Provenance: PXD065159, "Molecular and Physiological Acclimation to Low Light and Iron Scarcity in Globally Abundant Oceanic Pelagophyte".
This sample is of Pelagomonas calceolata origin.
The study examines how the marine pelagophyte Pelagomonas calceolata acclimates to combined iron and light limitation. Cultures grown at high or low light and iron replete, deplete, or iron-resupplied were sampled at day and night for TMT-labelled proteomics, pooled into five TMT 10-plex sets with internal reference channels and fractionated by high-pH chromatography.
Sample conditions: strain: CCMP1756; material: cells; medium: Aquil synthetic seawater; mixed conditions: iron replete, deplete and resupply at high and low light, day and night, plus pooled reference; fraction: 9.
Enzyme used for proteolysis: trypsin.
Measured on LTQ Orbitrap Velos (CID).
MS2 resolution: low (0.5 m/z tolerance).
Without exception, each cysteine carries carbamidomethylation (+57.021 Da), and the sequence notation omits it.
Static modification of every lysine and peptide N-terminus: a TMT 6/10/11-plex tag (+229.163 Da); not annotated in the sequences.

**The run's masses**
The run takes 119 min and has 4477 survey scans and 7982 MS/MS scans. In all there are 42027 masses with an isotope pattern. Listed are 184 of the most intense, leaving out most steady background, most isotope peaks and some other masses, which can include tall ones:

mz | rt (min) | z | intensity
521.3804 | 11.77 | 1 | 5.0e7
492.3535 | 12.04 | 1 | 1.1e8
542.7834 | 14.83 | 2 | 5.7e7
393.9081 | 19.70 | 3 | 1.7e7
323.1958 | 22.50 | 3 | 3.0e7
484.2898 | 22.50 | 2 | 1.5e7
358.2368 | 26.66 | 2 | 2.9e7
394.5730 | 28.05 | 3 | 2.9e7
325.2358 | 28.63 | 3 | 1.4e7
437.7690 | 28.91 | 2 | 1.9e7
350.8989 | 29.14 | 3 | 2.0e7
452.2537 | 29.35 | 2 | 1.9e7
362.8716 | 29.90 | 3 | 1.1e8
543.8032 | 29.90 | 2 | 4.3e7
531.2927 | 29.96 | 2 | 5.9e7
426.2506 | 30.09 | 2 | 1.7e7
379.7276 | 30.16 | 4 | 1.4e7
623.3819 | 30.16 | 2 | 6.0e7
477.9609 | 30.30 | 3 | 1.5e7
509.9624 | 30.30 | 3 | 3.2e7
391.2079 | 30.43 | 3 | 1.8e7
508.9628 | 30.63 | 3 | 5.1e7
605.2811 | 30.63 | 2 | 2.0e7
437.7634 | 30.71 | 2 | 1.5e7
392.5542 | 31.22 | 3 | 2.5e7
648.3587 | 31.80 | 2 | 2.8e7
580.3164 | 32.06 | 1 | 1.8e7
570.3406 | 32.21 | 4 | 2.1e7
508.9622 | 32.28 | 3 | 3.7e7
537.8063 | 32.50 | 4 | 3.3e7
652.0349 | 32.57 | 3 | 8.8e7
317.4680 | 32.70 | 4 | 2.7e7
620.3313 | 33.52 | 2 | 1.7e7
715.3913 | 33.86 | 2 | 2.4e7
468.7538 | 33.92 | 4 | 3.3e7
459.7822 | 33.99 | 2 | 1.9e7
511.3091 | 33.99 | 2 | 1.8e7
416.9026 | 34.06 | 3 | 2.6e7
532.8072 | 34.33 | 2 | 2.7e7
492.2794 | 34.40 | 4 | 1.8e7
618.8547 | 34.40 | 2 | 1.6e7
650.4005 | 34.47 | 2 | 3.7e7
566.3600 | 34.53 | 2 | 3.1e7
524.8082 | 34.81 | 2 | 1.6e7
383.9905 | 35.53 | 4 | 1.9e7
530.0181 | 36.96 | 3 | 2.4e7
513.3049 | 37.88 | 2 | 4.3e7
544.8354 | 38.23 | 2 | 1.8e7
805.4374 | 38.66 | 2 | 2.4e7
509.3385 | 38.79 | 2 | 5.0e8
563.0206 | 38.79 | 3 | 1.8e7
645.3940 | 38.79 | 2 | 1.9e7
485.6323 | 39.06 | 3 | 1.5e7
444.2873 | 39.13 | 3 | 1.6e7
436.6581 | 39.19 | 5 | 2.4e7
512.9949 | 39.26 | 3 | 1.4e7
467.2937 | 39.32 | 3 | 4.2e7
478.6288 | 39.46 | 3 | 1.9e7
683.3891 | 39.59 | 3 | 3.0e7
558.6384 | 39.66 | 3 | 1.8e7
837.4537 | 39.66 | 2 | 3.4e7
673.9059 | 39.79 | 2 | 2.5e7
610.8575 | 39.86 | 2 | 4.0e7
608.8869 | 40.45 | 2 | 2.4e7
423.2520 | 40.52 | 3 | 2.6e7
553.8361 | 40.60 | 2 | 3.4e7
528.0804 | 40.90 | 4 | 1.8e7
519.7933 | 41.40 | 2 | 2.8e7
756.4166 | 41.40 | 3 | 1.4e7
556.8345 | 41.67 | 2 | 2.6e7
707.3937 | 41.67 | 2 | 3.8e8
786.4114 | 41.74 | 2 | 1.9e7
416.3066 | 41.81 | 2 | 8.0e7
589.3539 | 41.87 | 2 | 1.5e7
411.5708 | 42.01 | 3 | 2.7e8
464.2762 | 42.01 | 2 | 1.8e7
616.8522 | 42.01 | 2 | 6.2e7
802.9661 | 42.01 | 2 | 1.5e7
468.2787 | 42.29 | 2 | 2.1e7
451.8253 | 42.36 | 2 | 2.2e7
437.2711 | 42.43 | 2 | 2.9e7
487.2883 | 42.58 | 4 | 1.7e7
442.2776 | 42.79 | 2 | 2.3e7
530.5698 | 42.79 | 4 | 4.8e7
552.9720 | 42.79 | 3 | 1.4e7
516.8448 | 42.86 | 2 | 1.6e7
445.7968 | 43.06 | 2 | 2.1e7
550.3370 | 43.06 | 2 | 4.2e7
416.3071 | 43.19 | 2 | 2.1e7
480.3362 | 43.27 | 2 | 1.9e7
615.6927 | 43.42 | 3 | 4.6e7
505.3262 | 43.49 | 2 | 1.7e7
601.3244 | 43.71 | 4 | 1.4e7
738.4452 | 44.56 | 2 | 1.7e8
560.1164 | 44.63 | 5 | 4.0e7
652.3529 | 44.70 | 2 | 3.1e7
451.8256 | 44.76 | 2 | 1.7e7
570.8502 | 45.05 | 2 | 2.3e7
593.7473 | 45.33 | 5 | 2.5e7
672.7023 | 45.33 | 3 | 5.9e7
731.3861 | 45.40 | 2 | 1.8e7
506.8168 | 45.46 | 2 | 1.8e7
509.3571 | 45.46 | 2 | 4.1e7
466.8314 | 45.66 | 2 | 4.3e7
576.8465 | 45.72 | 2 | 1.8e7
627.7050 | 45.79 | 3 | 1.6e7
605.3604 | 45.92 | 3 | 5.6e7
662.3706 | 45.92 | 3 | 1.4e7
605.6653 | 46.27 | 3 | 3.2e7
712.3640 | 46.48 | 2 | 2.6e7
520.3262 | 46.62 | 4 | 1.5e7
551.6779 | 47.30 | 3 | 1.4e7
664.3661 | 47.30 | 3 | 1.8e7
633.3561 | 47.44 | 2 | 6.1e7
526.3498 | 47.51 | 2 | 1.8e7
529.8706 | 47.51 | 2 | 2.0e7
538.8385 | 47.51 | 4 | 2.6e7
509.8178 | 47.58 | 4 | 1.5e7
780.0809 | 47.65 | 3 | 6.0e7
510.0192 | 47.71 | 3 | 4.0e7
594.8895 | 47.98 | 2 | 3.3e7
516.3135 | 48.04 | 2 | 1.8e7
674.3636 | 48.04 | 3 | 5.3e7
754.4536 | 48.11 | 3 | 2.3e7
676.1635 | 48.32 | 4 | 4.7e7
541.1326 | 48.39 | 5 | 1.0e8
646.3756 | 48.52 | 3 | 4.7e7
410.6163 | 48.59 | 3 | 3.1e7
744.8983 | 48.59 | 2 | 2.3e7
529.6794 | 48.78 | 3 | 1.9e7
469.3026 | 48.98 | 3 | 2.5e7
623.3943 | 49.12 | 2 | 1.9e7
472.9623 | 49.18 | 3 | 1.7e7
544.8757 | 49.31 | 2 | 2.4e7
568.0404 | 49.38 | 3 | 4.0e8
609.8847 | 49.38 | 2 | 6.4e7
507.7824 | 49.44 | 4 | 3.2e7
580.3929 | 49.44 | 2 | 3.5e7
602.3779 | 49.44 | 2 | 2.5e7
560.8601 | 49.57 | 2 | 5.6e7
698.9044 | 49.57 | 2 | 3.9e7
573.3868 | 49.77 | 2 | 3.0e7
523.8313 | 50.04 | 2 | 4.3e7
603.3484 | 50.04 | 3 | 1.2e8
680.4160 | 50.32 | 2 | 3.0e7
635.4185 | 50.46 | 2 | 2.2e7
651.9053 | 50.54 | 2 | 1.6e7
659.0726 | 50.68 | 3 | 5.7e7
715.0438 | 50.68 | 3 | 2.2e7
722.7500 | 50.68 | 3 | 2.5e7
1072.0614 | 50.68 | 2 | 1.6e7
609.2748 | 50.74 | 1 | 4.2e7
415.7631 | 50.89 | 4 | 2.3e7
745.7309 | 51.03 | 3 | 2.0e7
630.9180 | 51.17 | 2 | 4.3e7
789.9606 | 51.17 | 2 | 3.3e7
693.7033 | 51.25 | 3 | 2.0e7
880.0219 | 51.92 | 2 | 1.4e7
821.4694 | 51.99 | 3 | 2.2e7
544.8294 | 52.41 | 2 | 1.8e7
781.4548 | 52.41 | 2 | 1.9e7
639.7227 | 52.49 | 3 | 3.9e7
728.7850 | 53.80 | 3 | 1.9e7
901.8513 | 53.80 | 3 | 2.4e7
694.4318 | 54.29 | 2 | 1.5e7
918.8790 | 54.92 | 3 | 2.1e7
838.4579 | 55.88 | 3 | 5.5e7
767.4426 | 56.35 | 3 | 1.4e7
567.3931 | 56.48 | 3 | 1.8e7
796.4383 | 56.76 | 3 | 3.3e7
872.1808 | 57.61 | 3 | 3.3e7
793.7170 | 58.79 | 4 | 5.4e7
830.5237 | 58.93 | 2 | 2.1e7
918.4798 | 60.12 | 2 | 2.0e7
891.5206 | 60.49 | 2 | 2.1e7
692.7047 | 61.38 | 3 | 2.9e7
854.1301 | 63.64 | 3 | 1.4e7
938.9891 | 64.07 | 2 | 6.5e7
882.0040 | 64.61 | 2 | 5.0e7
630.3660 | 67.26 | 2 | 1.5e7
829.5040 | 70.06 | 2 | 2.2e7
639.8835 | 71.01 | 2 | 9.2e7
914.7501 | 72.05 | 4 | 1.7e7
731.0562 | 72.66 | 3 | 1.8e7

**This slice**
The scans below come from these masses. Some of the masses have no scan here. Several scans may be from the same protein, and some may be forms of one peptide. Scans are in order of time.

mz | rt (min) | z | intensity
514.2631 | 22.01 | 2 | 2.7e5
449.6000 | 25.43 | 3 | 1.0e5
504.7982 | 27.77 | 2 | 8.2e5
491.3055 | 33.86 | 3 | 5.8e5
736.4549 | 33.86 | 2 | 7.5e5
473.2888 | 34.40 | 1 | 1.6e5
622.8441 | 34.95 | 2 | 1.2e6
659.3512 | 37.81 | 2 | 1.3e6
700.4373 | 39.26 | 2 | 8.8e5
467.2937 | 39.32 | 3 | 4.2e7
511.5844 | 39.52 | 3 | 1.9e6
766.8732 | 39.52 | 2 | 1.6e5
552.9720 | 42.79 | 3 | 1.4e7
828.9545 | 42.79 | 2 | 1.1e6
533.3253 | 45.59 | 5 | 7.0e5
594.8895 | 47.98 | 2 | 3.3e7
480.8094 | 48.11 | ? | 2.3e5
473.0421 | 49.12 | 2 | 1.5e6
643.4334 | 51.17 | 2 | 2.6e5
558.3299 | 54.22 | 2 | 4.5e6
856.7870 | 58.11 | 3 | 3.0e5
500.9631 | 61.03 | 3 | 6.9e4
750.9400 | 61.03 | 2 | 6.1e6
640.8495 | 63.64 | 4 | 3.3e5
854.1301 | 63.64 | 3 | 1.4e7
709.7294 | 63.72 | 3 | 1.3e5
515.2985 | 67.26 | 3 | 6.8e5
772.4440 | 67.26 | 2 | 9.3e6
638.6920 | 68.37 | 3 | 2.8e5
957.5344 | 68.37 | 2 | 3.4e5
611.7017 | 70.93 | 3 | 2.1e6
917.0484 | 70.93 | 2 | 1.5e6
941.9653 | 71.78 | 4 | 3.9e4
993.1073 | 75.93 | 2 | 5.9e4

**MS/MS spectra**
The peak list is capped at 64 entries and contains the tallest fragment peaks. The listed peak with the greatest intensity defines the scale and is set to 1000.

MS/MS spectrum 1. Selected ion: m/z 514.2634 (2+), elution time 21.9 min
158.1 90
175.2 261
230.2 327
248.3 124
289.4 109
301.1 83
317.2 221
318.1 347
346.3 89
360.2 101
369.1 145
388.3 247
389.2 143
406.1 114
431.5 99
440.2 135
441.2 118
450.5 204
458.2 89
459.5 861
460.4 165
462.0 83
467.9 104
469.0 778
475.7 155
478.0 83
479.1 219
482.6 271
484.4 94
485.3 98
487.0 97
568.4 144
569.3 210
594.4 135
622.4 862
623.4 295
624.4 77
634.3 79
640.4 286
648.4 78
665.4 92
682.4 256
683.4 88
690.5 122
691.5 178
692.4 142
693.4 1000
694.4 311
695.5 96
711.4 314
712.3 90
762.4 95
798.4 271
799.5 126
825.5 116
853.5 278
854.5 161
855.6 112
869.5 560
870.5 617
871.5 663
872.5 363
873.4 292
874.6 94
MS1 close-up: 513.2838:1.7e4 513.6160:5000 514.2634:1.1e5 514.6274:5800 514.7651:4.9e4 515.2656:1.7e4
Candidate: SAAYACR [0.99]
Source protein: methionine adenosyltransferase (PECAL_5P18070, A0A8J2T0S0)
Matched peaks:
175.2 → y1
406.1 → y3
569.3 → y4
640.4 → y5
711.4 → y6
388.3 → b2
459.5 → b3
622.4 → b4
693.4 → b5
853.5 → b6
158.1 → y1-NH3
317.2 → b1 or y2-H2O
460.4 → b3 M+1
623.4 → b4 M+1
694.4 → b5 M+1
712.3 → y6 M+1
854.5 → b6 M+1

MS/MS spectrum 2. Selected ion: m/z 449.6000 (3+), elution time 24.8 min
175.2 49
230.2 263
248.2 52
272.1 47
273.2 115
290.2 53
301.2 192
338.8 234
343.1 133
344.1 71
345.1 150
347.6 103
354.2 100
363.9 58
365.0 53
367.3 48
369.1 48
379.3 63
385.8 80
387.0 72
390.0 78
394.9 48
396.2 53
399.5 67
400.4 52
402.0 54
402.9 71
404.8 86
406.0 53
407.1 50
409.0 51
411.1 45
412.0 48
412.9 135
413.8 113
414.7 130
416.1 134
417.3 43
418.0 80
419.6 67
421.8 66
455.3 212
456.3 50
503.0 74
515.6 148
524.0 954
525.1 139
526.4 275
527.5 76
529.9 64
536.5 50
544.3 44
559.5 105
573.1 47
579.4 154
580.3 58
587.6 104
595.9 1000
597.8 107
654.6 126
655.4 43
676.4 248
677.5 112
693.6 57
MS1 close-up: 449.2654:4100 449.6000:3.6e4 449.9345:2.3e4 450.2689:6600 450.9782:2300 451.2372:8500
Candidate: APGAQPPRAPR [0.90]
Source protein: COP9 signalosome complex subunit 5 (PCAL00307_LOCUS7094, A0A7S4E5P1)
Matched peaks:
175.2 → y1
272.1 → y2
343.1 → y3
347.6 → y6²⁺
524.0 → y10²⁺
301.2 → b1
455.3 → b3
526.4 → b4
654.6 → b5
273.2 → a1
456.3 → b3 M+1
527.5 → b4 M+1
655.4 → b5 M+1

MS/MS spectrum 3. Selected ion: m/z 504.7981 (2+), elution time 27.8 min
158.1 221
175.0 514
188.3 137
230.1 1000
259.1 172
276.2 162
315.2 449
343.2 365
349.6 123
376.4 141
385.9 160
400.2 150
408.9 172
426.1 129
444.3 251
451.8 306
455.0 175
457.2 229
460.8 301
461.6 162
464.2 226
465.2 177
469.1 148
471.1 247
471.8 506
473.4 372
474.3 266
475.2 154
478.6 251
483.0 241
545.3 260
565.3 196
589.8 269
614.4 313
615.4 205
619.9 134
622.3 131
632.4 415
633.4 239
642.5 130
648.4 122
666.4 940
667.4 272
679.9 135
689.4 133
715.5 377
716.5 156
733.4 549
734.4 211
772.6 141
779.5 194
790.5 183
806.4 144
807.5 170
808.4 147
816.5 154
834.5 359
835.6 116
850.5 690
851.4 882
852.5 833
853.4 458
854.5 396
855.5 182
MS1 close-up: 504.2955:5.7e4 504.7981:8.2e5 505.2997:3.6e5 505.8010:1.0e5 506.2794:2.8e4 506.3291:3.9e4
Candidate: ITTSTTR [0.99]
Source protein: Uncharacterized protein (PECAL_1P27560, A0A8J2SCX6)
Matched peaks:
175.0 → y1
276.2 → y2
464.2 → y4
565.3 → y5
666.4 → y6
343.2 → b1
444.3 → b2
545.3 → b3
632.4 → b4
733.4 → b5
834.5 → b6
158.1 → y1-NH3
259.1 → y2-NH3
614.4 → b4-H2O
715.5 → b5-H2O
816.5 → b6-H2O
315.2 → a1
667.4 → y6 M+1
716.5 → b5-H2O M+1
734.4 → b5 M+1
835.6 → b6 M+1

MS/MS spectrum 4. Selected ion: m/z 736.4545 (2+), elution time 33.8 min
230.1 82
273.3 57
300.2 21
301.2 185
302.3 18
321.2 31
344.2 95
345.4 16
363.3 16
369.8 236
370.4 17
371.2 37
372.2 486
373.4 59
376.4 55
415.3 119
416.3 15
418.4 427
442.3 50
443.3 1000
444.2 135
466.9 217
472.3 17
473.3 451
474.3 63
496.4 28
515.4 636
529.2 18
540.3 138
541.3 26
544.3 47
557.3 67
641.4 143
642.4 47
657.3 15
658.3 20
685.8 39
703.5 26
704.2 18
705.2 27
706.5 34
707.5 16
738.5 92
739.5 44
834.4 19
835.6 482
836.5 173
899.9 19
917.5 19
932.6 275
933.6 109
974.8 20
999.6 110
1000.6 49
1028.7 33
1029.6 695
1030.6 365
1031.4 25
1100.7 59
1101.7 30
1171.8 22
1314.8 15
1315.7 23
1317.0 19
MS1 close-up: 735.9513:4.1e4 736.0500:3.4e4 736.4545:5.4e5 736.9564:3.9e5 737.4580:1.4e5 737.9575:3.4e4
Candidate: AAAPPPPPAPK [0.99]
Source protein: Uncharacterized protein (PECAL_6P14640, A0A8J2T212)
Matched peaks:
376.4 → y1
473.3 → y2
544.3 → y3
641.4 → y4
738.5 → y5
369.8 → y5²⁺
835.6 → y6
418.4 → y6²⁺
932.6 → y7
466.9 → y7²⁺
1029.6 → y8
515.4 → y8²⁺
1100.7 → y9
1171.8 → y10
301.2 → b1
372.2 → b2
443.3 → b3
540.3 → b4
999.6 → b9
273.3 → a1
344.2 → a2
415.3 → a3
706.5 → a6
373.4 → b2 M+1
444.2 → b3 M+1
474.3 → y2 M+1
541.3 → b4 M+1
642.4 → y4 M+1
739.5 → y5 M+1
836.5 → y6 M+1
933.6 → y7 M+1
1000.6 → b9 M+1
1030.6 → y8 M+1
1101.7 → y9 M+1

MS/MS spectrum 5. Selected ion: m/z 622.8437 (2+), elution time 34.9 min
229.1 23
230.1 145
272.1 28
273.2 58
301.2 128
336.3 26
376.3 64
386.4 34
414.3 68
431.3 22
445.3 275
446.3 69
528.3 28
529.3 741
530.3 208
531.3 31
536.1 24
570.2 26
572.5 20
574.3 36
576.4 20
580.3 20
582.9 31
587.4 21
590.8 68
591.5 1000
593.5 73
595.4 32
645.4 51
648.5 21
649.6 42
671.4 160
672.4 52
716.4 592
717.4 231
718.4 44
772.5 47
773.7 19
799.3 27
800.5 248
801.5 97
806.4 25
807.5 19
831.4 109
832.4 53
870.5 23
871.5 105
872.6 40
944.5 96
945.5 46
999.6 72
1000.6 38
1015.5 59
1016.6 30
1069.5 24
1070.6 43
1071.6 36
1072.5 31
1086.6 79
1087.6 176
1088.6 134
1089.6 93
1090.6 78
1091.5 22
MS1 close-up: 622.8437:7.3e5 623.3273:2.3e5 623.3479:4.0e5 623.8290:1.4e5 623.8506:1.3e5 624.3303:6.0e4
Candidate: ALDAAEAQAR [0.99]
Source protein: GB1/RHD3-type G domain-containing protein (PECAL_3P25230, A0A8J2WYD6)
Matched peaks:
445.3 → y4
574.3 → y5
645.4 → y6
716.4 → y7
831.4 → y8
944.5 → y9
301.2 → b1
414.3 → b2
529.3 → b3
671.4 → b5
800.5 → b6
871.5 → b7
999.6 → b8
1070.6 → b9
229.1 → y2-NH3
273.2 → a1
386.4 → a2
772.5 → a6
446.3 → y4 M+1
530.3 → b3 M+1
672.4 → b5 M+1
717.4 → y7 M+1
801.5 → b6 M+1
832.4 → y8 M+1
872.6 → b7 M+1
945.5 → y9 M+1
1000.6 → b8 M+1
1071.6 → b9 M+1

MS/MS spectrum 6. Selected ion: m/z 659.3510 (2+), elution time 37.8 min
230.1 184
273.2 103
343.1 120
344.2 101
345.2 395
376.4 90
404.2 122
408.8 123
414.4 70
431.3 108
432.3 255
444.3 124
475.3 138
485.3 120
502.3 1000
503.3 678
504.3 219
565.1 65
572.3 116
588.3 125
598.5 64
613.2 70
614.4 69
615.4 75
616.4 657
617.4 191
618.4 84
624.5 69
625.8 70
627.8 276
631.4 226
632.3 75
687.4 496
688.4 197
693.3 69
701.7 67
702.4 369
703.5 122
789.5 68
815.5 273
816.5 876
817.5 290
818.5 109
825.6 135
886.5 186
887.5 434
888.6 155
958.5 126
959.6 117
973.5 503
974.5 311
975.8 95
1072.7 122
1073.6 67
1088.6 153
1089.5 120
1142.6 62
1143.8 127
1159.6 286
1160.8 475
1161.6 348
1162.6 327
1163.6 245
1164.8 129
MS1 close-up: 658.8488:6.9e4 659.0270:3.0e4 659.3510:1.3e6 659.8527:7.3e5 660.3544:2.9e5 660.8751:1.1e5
Candidate: DSALAEAANAR [0.99]
Source protein: Uncharacterized protein (PECAL_2P29620, A0A8J2WXI3)
Matched peaks:
431.3 → y4
502.3 → y5
631.4 → y6
702.4 → y7
815.5 → y8
886.5 → y9
973.5 → y10
345.2 → b1
432.3 → b2
616.4 → b4
687.4 → b5
816.5 → b6
887.5 → b7
958.5 → b8
1072.7 → b9
613.2 → y6-H2O
598.5 → b4-H2O
404.2 → a2
475.3 → a3
485.3 → b3-H2O or y5-NH3
617.4 → b4 M+1
632.3 → y6 M+1
688.4 → b5 M+1
703.5 → y7 M+1
817.5 → b6 M+1
888.6 → b7 M+1
974.5 → y10 M+1
1073.6 → b9 M+1

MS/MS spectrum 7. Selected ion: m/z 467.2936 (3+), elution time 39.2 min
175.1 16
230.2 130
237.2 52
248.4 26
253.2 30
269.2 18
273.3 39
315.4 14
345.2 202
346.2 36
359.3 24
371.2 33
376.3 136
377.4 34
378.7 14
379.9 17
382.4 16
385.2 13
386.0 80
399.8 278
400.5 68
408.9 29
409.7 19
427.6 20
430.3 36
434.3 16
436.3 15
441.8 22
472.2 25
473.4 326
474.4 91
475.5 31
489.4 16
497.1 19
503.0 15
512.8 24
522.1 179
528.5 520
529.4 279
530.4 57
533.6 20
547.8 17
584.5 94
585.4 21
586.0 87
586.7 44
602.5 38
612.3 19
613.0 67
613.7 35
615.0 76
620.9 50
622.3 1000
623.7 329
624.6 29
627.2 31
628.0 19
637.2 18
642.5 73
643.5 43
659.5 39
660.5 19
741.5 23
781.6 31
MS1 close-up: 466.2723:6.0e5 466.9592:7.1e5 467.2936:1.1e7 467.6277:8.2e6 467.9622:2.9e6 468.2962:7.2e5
Candidate: DLALREPK [0.99]
Source protein: methionine adenosyltransferase (PECAL_5P18070, A0A8J2T0S0)
Matched peaks:
376.3 → y1
473.4 → y2
237.2 → y2²⁺
602.5 → y3
528.5 → y7²⁺
345.2 → b1
642.5 → b4
399.8 → b5²⁺
359.3 → y1-NH3
584.5 → y3-H2O
430.3 → a2
377.4 → y1 M+1
474.4 → y2 M+1

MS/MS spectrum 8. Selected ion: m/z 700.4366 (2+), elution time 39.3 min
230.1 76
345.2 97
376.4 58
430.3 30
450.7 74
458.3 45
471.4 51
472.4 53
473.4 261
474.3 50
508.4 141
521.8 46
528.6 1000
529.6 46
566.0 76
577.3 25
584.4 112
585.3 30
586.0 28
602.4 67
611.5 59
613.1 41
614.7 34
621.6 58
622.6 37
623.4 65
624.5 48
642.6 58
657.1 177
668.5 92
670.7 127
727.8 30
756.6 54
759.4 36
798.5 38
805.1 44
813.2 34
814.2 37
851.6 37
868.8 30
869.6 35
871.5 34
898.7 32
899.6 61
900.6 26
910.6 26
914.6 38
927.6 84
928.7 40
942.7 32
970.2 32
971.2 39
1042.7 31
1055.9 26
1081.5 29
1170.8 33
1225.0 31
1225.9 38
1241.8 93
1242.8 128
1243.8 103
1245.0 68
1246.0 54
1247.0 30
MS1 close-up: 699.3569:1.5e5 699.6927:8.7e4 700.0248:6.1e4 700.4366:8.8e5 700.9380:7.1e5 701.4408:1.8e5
Same neutral mass as scan 7, at another charge and at about the same time. Recurring here: scan 7's b1, y1, y2, y3 and y7²⁺.
Candidate: DLALREPK [0.99]
Source protein: methionine adenosyltransferase (PECAL_5P18070, A0A8J2T0S0)
Matched peaks:
376.4 → y1
473.4 → y2
602.4 → y3
871.5 → y5
942.7 → y6
528.6 → y7²⁺
345.2 → b1
458.3 → b2
798.5 → b5
927.6 → b6
584.4 → y3-H2O
910.6 → b6-NH3
430.3 → a2
899.6 → a6
474.3 → y2 M+1
928.7 → b6 M+1

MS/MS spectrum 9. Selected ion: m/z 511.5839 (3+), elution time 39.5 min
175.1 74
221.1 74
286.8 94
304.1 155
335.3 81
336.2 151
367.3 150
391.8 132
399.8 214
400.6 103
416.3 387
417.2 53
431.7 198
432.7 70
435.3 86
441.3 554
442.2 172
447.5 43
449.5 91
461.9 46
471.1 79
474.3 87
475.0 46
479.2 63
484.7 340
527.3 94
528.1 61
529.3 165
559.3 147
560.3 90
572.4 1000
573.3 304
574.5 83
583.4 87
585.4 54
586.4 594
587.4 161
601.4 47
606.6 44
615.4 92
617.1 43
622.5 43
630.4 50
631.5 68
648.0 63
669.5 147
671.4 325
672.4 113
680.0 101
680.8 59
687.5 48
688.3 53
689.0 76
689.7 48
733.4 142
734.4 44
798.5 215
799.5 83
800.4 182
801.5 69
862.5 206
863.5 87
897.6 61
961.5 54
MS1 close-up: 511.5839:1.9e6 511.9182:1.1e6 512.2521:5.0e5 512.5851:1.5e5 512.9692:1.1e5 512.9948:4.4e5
Candidate: ADLGM(+15.99)EVMHER [0.99]
Source protein: Photosystem II protein D1 (psbA, B5AID7)
Matched peaks:
175.1 → y1
304.1 → y2
441.3 → y3
221.1 → y3²⁺
572.4 → y4
286.8 → y4²⁺
671.4 → y5
336.2 → y5²⁺
800.4 → y6
474.3 → y7²⁺
559.3 → y9²⁺
617.1 → y10²⁺
416.3 → b2
529.3 → b3
586.4 → b4
733.4 → b5
367.3 → b5²⁺
862.5 → b6
431.7 → b6²⁺
961.5 → b7
615.4 → b9²⁺
680.0 → b10²⁺
391.8 → y6-H2O²⁺
417.2 → b2 M+1
442.2 → y3 M+1
573.3 → y4 M+1
587.4 → b4 M+1
672.4 → y5 M+1
734.4 → b5 M+1
801.5 → y6 M+1
863.5 → b6 M+1

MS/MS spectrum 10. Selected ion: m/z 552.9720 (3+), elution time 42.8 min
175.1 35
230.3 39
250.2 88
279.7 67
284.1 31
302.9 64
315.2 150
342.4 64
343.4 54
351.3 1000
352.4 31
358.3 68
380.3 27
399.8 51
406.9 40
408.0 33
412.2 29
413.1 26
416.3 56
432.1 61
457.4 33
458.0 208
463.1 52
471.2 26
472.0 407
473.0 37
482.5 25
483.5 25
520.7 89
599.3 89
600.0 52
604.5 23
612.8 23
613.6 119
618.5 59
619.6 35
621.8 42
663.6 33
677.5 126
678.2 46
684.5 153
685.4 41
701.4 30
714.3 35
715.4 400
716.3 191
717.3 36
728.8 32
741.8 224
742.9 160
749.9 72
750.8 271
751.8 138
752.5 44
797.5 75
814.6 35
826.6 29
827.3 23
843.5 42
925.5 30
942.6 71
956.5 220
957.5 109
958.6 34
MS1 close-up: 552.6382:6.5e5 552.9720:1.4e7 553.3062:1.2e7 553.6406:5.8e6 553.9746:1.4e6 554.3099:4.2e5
Candidate: IRSDIQPWQER [0.99]
Source protein: Photosystem II CP43 reaction center protein (PCAL00307_LOCUS15663, A0A7S4A0M5)
Matched peaks:
175.1 → y1
432.1 → y3
715.4 → y5
358.3 → y5²⁺
843.5 → y6
956.5 → y7
250.2 → b2²⁺
701.4 → b4
351.3 → b4²⁺
814.6 → b5
942.6 → b6
472.0 → b6²⁺
520.7 → b7²⁺
613.6 → b8²⁺
677.5 → b9²⁺
741.8 → b10²⁺
315.2 → a1
716.3 → y5 M+1
957.5 → y7 M+1

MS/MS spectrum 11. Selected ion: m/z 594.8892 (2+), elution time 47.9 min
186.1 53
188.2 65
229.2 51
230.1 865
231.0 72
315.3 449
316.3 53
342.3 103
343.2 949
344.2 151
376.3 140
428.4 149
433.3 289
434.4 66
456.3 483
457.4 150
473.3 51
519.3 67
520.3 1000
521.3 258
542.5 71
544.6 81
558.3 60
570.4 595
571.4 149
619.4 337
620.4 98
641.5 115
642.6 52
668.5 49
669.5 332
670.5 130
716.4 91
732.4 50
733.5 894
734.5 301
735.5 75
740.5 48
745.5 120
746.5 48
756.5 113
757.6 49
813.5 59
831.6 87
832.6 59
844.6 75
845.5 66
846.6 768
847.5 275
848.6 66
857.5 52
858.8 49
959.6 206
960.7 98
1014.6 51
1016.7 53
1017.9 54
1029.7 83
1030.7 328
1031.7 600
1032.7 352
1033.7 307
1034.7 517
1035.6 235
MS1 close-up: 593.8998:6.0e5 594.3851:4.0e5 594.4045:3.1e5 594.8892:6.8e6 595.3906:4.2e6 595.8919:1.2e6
Candidate: LINVSGK [0.99]
Source protein: Photosystem II CP43 reaction center protein (PCAL00307_LOCUS15663, A0A7S4A0M5)
Matched peaks:
376.3 → y1
433.3 → y2
520.3 → y3
619.4 → y4
733.5 → y5
846.6 → y6
343.2 → b1
456.3 → b2
570.4 → b3
669.5 → b4
756.5 → b5
813.5 → b6
716.4 → y5-NH3
315.3 → a1
428.4 → a2
542.5 → a3
641.5 → a4
434.4 → y2 M+1
457.4 → b2 M+1
521.3 → y3 M+1
571.4 → b3 M+1
620.4 → y4 M+1
670.5 → b4 M+1
734.5 → y5 M+1
757.6 → b5 M+1
847.5 → y6 M+1

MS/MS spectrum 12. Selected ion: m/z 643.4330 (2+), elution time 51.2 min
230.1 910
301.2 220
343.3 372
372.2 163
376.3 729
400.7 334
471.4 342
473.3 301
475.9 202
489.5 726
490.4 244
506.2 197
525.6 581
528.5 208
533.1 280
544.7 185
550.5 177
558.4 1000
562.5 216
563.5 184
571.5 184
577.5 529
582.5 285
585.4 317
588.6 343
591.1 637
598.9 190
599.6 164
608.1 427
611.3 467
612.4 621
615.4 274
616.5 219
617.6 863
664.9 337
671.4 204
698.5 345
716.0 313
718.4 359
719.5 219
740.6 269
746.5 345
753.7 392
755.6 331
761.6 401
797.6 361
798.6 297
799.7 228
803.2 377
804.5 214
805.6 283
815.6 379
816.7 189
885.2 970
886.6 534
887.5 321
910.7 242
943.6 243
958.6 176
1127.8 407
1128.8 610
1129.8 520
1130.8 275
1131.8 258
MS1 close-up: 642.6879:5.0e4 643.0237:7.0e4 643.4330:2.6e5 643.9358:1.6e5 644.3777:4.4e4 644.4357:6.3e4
Candidate: LQGGLVIK [0.95]
Source protein: aspartyl aminopeptidase (PECAL_2P14360, A0A8J2SKY2)
Matched peaks:
376.3 → y1
489.5 → y2
588.6 → y3
815.6 → y6
943.6 → y7
343.3 → b1
471.4 → b2
528.5 → b3
585.4 → b4
698.5 → b5
797.6 → b6
910.7 → b7
571.5 → y3-NH3
740.6 → y5-H2O
490.4 → y2 M+1
816.7 → y6 M+1

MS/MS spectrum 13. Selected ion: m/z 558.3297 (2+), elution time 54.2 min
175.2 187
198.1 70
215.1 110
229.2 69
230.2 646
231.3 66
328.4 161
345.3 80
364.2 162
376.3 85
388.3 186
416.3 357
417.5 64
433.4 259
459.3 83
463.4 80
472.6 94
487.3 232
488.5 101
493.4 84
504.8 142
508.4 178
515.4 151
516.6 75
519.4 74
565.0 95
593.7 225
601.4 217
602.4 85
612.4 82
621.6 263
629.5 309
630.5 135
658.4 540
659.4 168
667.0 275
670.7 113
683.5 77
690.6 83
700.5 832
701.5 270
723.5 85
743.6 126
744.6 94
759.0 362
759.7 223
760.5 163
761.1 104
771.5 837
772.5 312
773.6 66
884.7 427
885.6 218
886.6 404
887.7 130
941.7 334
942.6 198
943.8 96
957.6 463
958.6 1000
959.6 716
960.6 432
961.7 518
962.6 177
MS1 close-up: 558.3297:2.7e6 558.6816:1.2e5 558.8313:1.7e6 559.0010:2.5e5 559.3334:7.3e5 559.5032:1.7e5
Candidate: WANGLLGR [0.99]
Source protein: Uncharacterized protein (PECAL_1P27560, A0A8J2SCX6)
Matched peaks:
175.2 → y1
345.3 → y3
515.4 → y5
629.5 → y6
700.5 → y7
416.3 → b1
487.3 → b2
601.4 → b3
658.4 → b4
771.5 → b5
884.7 → b6
941.7 → b7
612.4 → y6-NH3
683.5 → y7-NH3
388.3 → a1
459.3 → a2
743.6 → a5
488.5 → b2 M+1
602.4 → b3 M+1
630.5 → y6 M+1
659.4 → b4 M+1
701.5 → y7 M+1
772.5 → b5 M+1
885.6 → b6 M+1
942.6 → b7 M+1

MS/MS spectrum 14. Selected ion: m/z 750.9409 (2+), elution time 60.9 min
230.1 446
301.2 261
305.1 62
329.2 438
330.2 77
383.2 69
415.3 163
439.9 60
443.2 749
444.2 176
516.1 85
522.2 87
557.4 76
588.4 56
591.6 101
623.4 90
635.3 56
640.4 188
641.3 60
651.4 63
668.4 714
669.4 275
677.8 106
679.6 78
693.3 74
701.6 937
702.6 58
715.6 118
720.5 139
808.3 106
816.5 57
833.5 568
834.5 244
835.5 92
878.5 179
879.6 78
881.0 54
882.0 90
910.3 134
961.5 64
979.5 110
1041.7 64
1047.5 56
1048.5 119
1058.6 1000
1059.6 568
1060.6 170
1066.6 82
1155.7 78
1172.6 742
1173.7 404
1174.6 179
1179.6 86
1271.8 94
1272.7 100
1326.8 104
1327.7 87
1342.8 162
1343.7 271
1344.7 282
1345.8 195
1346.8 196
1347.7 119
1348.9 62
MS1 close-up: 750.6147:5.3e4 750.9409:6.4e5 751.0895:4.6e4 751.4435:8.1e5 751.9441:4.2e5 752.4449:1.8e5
Candidate: VNPQPLTSLFR [0.99]
Source protein: Uncharacterized protein (PECAL_1P27560, A0A8J2SCX6)
Matched peaks:
623.4 → y5
833.5 → y7
1058.6 → y9
1172.6 → y10
329.2 → b1
443.2 → b2
668.4 → b4
878.5 → b6
979.5 → b7
1066.6 → b8
1179.6 → b9
1326.8 → b10
305.1 → y2-NH3
816.5 → y7-NH3
1041.7 → y9-NH3
1155.7 → y10-NH3
651.4 → b4-NH3
301.2 → a1
415.3 → a2
640.4 → a4
522.2 → y4 or b3-H2O
444.2 → b2 M+1
669.4 → b4 M+1
834.5 → y7 M+1
879.6 → b6 M+1
1059.6 → y9 M+1
1173.7 → y10 M+1
1327.7 → b10 M+1

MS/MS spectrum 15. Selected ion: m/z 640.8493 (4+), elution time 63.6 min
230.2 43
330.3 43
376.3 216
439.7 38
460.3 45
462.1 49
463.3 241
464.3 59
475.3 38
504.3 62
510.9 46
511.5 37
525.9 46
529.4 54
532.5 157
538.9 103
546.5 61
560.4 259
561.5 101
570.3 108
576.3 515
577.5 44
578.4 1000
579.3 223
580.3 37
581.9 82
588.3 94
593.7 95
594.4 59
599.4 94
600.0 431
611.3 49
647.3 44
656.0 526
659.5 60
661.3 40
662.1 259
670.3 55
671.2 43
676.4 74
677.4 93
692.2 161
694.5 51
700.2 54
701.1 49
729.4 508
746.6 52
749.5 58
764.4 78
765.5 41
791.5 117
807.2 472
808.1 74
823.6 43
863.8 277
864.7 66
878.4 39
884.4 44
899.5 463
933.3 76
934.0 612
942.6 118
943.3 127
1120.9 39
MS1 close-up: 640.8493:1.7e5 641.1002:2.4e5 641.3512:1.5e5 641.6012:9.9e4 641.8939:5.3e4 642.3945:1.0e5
Candidate: EIGFDSFKDDLASVDSK [0.99]
Source protein: methionine adenosyltransferase (PECAL_5P18070, A0A8J2T0S0)
Matched peaks:
376.3 → y1
463.3 → y2
578.4 → y3
677.4 → y4
764.4 → y5
532.5 → y8²⁺
943.3 → y13²⁺
529.4 → b3
676.4 → b4
791.5 → b5
878.4 → b6
692.2 → b8²⁺
749.5 → b9²⁺
807.2 → b10²⁺
863.8 → b11²⁺
899.5 → b12²⁺
942.6 → b13²⁺
560.4 → y3-H2O
464.3 → y2 M+1
561.5 → y3-H2O M+1
579.3 → y3 M+1
765.5 → y5 M+1

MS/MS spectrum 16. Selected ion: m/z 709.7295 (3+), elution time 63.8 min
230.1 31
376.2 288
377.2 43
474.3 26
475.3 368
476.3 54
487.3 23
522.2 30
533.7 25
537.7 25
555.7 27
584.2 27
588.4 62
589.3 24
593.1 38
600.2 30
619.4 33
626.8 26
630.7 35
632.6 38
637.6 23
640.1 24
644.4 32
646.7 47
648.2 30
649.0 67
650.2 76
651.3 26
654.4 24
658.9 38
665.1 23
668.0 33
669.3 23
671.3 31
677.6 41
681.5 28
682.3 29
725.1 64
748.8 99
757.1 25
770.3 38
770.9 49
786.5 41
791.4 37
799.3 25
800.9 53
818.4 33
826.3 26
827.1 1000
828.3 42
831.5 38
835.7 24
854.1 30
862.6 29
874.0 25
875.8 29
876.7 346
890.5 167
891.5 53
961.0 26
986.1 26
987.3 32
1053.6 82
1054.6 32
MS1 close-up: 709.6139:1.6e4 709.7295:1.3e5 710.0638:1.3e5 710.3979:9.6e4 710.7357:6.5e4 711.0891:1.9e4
Candidate: ALETFVYGGEDQLVK [0.99]
Source protein: Protein kinase domain-containing protein (PECAL_1P16970, A0A8J2SCP2)
Matched peaks:
376.2 → y1
475.3 → y2
588.4 → y3
831.5 → y5
537.7 → y8²⁺
619.4 → y9²⁺
644.4 → b4
791.4 → b5
890.5 → b6
1053.6 → b7
827.1 → b13²⁺
876.7 → b14²⁺
377.2 → y1 M+1
476.3 → y2 M+1
589.3 → y3 M+1
891.5 → b6 M+1
1054.6 → b7 M+1

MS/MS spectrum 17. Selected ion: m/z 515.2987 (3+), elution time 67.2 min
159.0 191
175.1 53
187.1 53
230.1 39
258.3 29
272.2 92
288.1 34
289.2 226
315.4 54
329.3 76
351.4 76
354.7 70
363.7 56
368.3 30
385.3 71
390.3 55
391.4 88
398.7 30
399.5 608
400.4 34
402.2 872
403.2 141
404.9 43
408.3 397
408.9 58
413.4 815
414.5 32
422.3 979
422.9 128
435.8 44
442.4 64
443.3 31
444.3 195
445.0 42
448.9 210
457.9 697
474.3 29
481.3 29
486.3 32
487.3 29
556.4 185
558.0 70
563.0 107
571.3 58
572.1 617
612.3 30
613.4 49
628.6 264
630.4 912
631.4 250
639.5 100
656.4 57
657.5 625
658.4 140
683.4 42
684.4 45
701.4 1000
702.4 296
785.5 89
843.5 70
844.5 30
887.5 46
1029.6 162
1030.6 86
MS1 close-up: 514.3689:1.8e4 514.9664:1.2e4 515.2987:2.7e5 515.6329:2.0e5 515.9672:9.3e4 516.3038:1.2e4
Candidate: VINTWADILNR [0.99]
Source protein: Photosystem II protein D1 (psbA, B5AID7)
Matched peaks:
175.1 → y1
289.2 → y2
402.2 → y3
258.3 → y4²⁺
630.4 → y5
701.4 → y6
351.4 → y6²⁺
887.5 → y7
444.3 → y7²⁺
329.3 → b1
442.4 → b2
556.4 → b3
657.5 → b4
843.5 → b5
422.3 → b5²⁺
457.9 → b6²⁺
1029.6 → b7
572.1 → b8²⁺
628.6 → b9²⁺
272.2 → y2-NH3
385.3 → y3-NH3
612.3 → y5-H2O
613.4 → y5-NH3
683.4 → y6-H2O
684.4 → y6-NH3
639.5 → b4-H2O
413.4 → b5-H2O²⁺
448.9 → b6-H2O²⁺
563.0 → b8-H2O²⁺
159.0 → immonium W
403.2 → y3 M+1
631.4 → y5 M+1
658.4 → b4 M+1
702.4 → y6 M+1
844.5 → b5 M+1
1030.6 → b7 M+1

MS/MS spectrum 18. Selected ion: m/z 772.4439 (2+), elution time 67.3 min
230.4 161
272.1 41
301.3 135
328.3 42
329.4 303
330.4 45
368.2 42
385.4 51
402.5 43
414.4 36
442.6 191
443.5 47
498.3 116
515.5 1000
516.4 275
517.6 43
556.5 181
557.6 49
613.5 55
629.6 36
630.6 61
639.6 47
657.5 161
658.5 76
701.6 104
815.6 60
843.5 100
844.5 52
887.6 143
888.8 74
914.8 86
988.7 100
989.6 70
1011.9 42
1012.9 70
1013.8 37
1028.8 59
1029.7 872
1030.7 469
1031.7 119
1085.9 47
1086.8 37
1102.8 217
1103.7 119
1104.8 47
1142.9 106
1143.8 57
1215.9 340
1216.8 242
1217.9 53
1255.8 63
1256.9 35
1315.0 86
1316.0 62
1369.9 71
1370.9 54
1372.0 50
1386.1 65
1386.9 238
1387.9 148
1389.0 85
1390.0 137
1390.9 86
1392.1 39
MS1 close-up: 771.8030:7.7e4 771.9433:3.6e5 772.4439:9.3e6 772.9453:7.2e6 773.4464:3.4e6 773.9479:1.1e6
The same neutral mass as scan 17, in a different charge state and at about the same time. Recurring here: that scan's b3, b4, b5, b7, y3, y5, y6 and y7.
Candidate: VINTWADILNR [0.99]
Source protein: Photosystem II protein D1 (psbA, B5AID7)
Matched peaks:
402.5 → y3
515.5 → y4
630.6 → y5
701.6 → y6
887.6 → y7
988.7 → y8
1102.8 → y9
1215.9 → y10
329.4 → b1
442.6 → b2
556.5 → b3
657.5 → b4
843.5 → b5
914.8 → b6
1029.7 → b7
1142.9 → b8
1255.8 → b9
1369.9 → b10
385.4 → y3-NH3
613.5 → y5-NH3
639.6 → b4-H2O
1011.9 → b7-H2O
1012.9 → b7-NH3
301.3 → a1
414.4 → a2
629.6 → a4
815.6 → a5
443.5 → b2 M+1
516.4 → y4 M+1
557.6 → b3 M+1
658.5 → b4 M+1
844.5 → b5 M+1
989.6 → y8 M+1
1013.8 → b7-NH3 M+1
1030.7 → b7 M+1
1103.7 → y9 M+1
1143.8 → b8 M+1
1216.8 → y10 M+1
1256.9 → b9 M+1
1370.9 → b10 M+1

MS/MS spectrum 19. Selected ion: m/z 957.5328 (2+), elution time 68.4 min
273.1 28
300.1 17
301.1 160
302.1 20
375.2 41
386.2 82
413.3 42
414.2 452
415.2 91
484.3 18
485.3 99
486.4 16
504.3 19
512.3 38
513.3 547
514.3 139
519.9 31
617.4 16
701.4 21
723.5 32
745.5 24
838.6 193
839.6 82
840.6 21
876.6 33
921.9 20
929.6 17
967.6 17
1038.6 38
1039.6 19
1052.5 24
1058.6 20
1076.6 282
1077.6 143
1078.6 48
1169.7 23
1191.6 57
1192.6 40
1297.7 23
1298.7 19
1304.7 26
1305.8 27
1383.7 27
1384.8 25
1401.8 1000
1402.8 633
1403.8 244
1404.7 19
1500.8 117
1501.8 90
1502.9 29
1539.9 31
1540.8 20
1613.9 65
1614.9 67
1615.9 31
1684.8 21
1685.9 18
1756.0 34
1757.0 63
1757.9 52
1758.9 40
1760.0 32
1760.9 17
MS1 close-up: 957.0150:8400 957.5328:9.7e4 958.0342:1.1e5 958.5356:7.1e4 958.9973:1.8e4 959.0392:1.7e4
Candidate: ALVPLDEAMQIESLR [0.99]
Source protein: Alanine--tRNA ligase (PCAL00307_LOCUS6608, A0A7S4E571)
Matched peaks:
375.2 → y3
504.3 → y4
617.4 → y5
745.5 → y6
876.6 → y7
1076.6 → y9
1191.6 → y10
1304.7 → y11
1401.8 → y12
701.4 → y12²⁺
1500.8 → y13
1613.9 → y14
301.1 → b1
414.2 → b2
513.3 → b3
723.5 → b5
838.6 → b6
967.6 → b7
1038.6 → b8
1169.7 → b9
1297.7 → b10
1539.9 → b12
929.6 → y8-H2O
1058.6 → y9-H2O
1383.7 → y12-H2O
273.1 → a1
386.2 → a2
485.3 → a3
415.2 → b2 M+1
514.3 → b3 M+1
839.6 → b6 M+1
1039.6 → b8 M+1
1077.6 → y9 M+1
1192.6 → y10 M+1
1298.7 → b10 M+1
1402.8 → y12 M+1
1501.8 → y13 M+1
1540.8 → b12 M+1
1614.9 → y14 M+1

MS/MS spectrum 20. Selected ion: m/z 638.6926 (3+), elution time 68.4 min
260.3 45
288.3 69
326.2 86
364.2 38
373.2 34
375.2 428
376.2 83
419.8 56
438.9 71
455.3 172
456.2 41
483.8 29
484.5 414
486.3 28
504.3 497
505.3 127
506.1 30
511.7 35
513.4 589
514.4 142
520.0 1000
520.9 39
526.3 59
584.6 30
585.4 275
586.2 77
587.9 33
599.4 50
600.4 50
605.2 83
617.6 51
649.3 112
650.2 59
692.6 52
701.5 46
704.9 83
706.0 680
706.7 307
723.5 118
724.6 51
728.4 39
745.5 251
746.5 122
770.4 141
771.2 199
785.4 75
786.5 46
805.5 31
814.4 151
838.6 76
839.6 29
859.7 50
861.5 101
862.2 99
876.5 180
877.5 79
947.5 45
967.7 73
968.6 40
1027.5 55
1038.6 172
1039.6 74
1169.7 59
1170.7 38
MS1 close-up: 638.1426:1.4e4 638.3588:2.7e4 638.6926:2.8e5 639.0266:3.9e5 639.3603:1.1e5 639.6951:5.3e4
Same neutral mass as scan 19, at another charge and at about the same time. Recurring here: scan 19's b7, b8, b9, y3, y4, y6, y7 and y12²⁺.
Candidate: ALVPLDEAMQIESLR [0.99]
Source protein: Alanine--tRNA ligase (PCAL00307_LOCUS6608, A0A7S4E571)
Matched peaks:
288.3 → y2
375.2 → y3
504.3 → y4
745.5 → y6
876.5 → y7
438.9 → y7²⁺
947.5 → y8
701.5 → y12²⁺
513.4 → b3
723.5 → b5
838.6 → b6
967.7 → b7
484.5 → b7²⁺
1038.6 → b8
520.0 → b8²⁺
1169.7 → b9
585.4 → b9²⁺
649.3 → b10²⁺
706.0 → b11²⁺
770.4 → b12²⁺
814.4 → b13²⁺
486.3 → y4-H2O
599.4 → y5-H2O
600.4 → y5-NH3
728.4 → y6-NH3
861.5 → b14-H2O²⁺
376.2 → y3 M+1
505.3 → y4 M+1
514.4 → b3 M+1
724.6 → b5 M+1
746.5 → y6 M+1
839.6 → b6 M+1
877.5 → y7 M+1
968.6 → b7 M+1
1039.6 → b8 M+1
1170.7 → b9 M+1

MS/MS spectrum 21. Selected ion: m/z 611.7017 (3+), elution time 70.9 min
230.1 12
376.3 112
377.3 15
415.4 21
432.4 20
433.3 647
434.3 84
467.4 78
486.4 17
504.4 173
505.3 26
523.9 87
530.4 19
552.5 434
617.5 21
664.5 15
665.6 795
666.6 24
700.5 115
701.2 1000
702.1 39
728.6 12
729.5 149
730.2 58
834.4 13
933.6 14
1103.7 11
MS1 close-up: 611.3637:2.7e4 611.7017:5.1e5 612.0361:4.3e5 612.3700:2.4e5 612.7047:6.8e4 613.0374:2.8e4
Candidate: ATSDVMVLGLLAGK [0.99]
Source protein: Uncharacterized protein (PECAL_1P27560, A0A8J2SCX6)
Matched peaks:
376.3 → y1
433.3 → y2
504.4 → y3
617.5 → y4
834.4 → b6
933.6 → b7
467.4 → b7²⁺
523.9 → b8²⁺
1103.7 → b9
552.5 → b9²⁺
665.6 → b11²⁺
701.2 → b12²⁺
729.5 → b13²⁺
415.4 → y2-H2O
377.3 → y1 M+1
434.3 → y2 M+1
505.3 → y3 M+1

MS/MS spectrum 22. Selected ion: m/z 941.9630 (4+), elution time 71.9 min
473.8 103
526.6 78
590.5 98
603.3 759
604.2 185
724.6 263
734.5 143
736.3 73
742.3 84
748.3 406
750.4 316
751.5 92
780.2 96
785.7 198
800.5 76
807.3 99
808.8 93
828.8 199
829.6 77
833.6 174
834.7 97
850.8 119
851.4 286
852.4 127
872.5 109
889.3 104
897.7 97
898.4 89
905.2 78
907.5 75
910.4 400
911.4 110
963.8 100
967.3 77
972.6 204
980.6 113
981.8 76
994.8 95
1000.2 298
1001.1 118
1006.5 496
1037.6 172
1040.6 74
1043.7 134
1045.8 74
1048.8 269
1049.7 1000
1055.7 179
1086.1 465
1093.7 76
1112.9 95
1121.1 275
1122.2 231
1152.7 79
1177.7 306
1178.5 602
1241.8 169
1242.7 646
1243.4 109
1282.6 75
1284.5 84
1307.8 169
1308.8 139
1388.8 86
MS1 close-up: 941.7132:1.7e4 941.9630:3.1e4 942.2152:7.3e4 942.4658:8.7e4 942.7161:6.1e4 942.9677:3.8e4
Candidate: ASGAAFVIFSSTDEAEKALEMNGETFPDSER [0.90]
Source protein: RRM domain-containing protein (PECAL_4P18190, A0A8J2X4N6)
Matched peaks:
603.3 → y5
750.4 → y6
851.4 → y7
1037.6 → y9
1282.6 → y11
734.5 → b6
1093.7 → b9
1121.1 → b18²⁺
1177.7 → b19²⁺
1307.8 → b21²⁺
1152.7 → a10
604.2 → y5 M+1
751.5 → y6 M+1
852.4 → y7 M+1

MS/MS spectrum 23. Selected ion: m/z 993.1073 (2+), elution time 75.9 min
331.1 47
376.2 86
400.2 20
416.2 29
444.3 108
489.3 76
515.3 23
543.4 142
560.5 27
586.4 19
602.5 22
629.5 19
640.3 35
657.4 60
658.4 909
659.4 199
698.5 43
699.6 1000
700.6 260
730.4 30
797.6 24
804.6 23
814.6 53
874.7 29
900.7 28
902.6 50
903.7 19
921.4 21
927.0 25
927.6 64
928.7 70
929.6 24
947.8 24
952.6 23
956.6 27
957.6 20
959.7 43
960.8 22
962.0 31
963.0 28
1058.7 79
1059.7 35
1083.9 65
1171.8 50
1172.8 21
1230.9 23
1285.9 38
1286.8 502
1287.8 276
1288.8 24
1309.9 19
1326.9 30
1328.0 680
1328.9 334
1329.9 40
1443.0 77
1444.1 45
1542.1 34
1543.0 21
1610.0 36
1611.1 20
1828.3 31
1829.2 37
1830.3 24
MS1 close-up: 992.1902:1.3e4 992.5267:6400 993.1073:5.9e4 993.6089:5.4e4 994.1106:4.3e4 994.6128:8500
Candidate: TLVDPFGVLDPLLK [0.99]
Source protein: Protein kinase domain-containing protein (PECAL_1P16970, A0A8J2SCP2)
Matched peaks:
376.2 → y1
489.3 → y2
602.5 → y3
699.6 → y4
814.6 → y5
927.6 → y6
1083.9 → y8
1230.9 → y9
1328.0 → y10
1443.0 → y11
1542.1 → y12
331.1 → b1
444.3 → b2
543.4 → b3
658.4 → b4
902.6 → b6
959.7 → b7
1058.7 → b8
1171.8 → b9
1286.8 → b10
1610.0 → b13
797.6 → y5-NH3
1309.9 → y10-H2O
640.3 → b4-H2O
416.2 → a2
515.3 → a3
874.7 → a6
659.4 → b4 M+1
700.6 → y4 M+1
903.7 → b6 M+1
960.8 → b7 M+1
1059.7 → b8 M+1
1172.8 → b9 M+1
1287.8 → b10 M+1
1328.9 → y10 M+1
1444.1 → y11 M+1
1543.0 → y12 M+1
1611.1 → b13 M+1

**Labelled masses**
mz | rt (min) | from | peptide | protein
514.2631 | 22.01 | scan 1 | SAAYACR | methionine adenosyltransferase (A0A8J2T0S0)
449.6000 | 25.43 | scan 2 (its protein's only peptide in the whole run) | APGAQPPRAPR | COP9 signalosome complex subunit 5 (A0A7S4E5P1) (rests on one peptide)
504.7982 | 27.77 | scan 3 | ITTSTTR | Uncharacterized protein (A0A8J2SCX6)
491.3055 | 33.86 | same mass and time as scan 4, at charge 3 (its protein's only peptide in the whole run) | AAAPPPPPAPK | Uncharacterized protein (A0A8J2T212) (rests on one peptide)
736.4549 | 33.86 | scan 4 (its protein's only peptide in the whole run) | AAAPPPPPAPK | Uncharacterized protein (A0A8J2T212) (rests on one peptide)
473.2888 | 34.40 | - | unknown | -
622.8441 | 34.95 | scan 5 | ALDAAEAQAR | GB1/RHD3-type G domain-containing protein (A0A8J2WYD6)
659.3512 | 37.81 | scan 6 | DSALAEAANAR | Uncharacterized protein (A0A8J2WXI3)
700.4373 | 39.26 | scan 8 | DLALREPK | methionine adenosyltransferase (A0A8J2T0S0)
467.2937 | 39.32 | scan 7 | DLALREPK | methionine adenosyltransferase (A0A8J2T0S0)
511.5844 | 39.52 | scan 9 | ADLGM(+15.99)EVMHER | psbA
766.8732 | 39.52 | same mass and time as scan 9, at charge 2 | ADLGM(+15.99)EVMHER | psbA
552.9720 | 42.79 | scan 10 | IRSDIQPWQER | Photosystem II CP43 reaction center protein (A0A7S4A0M5)
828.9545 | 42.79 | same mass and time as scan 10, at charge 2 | IRSDIQPWQER | Photosystem II CP43 reaction center protein (A0A7S4A0M5)
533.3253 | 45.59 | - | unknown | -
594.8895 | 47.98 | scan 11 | LINVSGK | Photosystem II CP43 reaction center protein (A0A7S4A0M5)
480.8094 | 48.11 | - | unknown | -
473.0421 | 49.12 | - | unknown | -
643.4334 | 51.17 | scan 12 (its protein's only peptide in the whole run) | LQGGLVIK | aspartyl aminopeptidase (A0A8J2SKY2) (rests on one peptide)
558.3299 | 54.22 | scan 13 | WANGLLGR | Uncharacterized protein (A0A8J2SCX6)
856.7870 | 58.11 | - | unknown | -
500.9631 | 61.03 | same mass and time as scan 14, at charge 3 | VNPQPLTSLFR | Uncharacterized protein (A0A8J2SCX6)
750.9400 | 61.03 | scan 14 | VNPQPLTSLFR | Uncharacterized protein (A0A8J2SCX6)
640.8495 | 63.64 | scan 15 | EIGFDSFKDDLASVDSK | methionine adenosyltransferase (A0A8J2T0S0)
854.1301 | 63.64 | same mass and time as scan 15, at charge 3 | EIGFDSFKDDLASVDSK | methionine adenosyltransferase (A0A8J2T0S0)
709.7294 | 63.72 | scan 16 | ALETFVYGGEDQLVK | Protein kinase domain-containing protein (A0A8J2SCP2)
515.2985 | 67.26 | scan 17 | VINTWADILNR | psbA
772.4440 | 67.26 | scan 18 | VINTWADILNR | psbA
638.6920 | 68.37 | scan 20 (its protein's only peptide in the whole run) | ALVPLDEAMQIESLR | Alanine--tRNA ligase (A0A7S4E571) (rests on one peptide)
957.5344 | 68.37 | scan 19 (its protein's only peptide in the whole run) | ALVPLDEAMQIESLR | Alanine--tRNA ligase (A0A7S4E571) (rests on one peptide)
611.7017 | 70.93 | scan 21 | ATSDVMVLGLLAGK | Uncharacterized protein (A0A8J2SCX6)
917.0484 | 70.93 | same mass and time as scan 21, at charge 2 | ATSDVMVLGLLAGK | Uncharacterized protein (A0A8J2SCX6)
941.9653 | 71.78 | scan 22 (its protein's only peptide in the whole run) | ASGAAFVIFSSTDEAEKALEMNGETFPDSER | RRM domain-containing protein (A0A8J2X4N6) (rests on one peptide)
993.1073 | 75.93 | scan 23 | TLVDPFGVLDPLLK | Protein kinase domain-containing protein (A0A8J2SCP2)

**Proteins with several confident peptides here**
- Scans 1, 7, 8 and 15: 3 peptides of methionine adenosyltransferase (PECAL_5P18070, A0A8J2T0S0). These scans cover residues 935-951, 1184-1190 and 1256-1263 of its 1322 residues.
- Scans 3, 13, 14 and 21: 4 peptides of Uncharacterized protein (PECAL_1P27560, A0A8J2SCX6). These scans cover residues 282-289, 358-368, 518-531 and 578-584 of its 908 residues.
- Scans 9, 17 and 18: 2 peptides of Photosystem II protein D1 (psbA, B5AID7). These scans cover residues 220-241 of its 248 residues.
- Scans 10 and 11: 2 peptides of Photosystem II CP43 reaction center protein (PCAL00307_LOCUS15663, A0A7S4A0M5). These scans cover residues 38-44 and 376-386 of its 469 residues.
- Scans 16 and 23: 2 peptides of Protein kinase domain-containing protein (PECAL_1P16970, A0A8J2SCP2). These scans cover residues 547-561 and 650-663 of its 745 residues.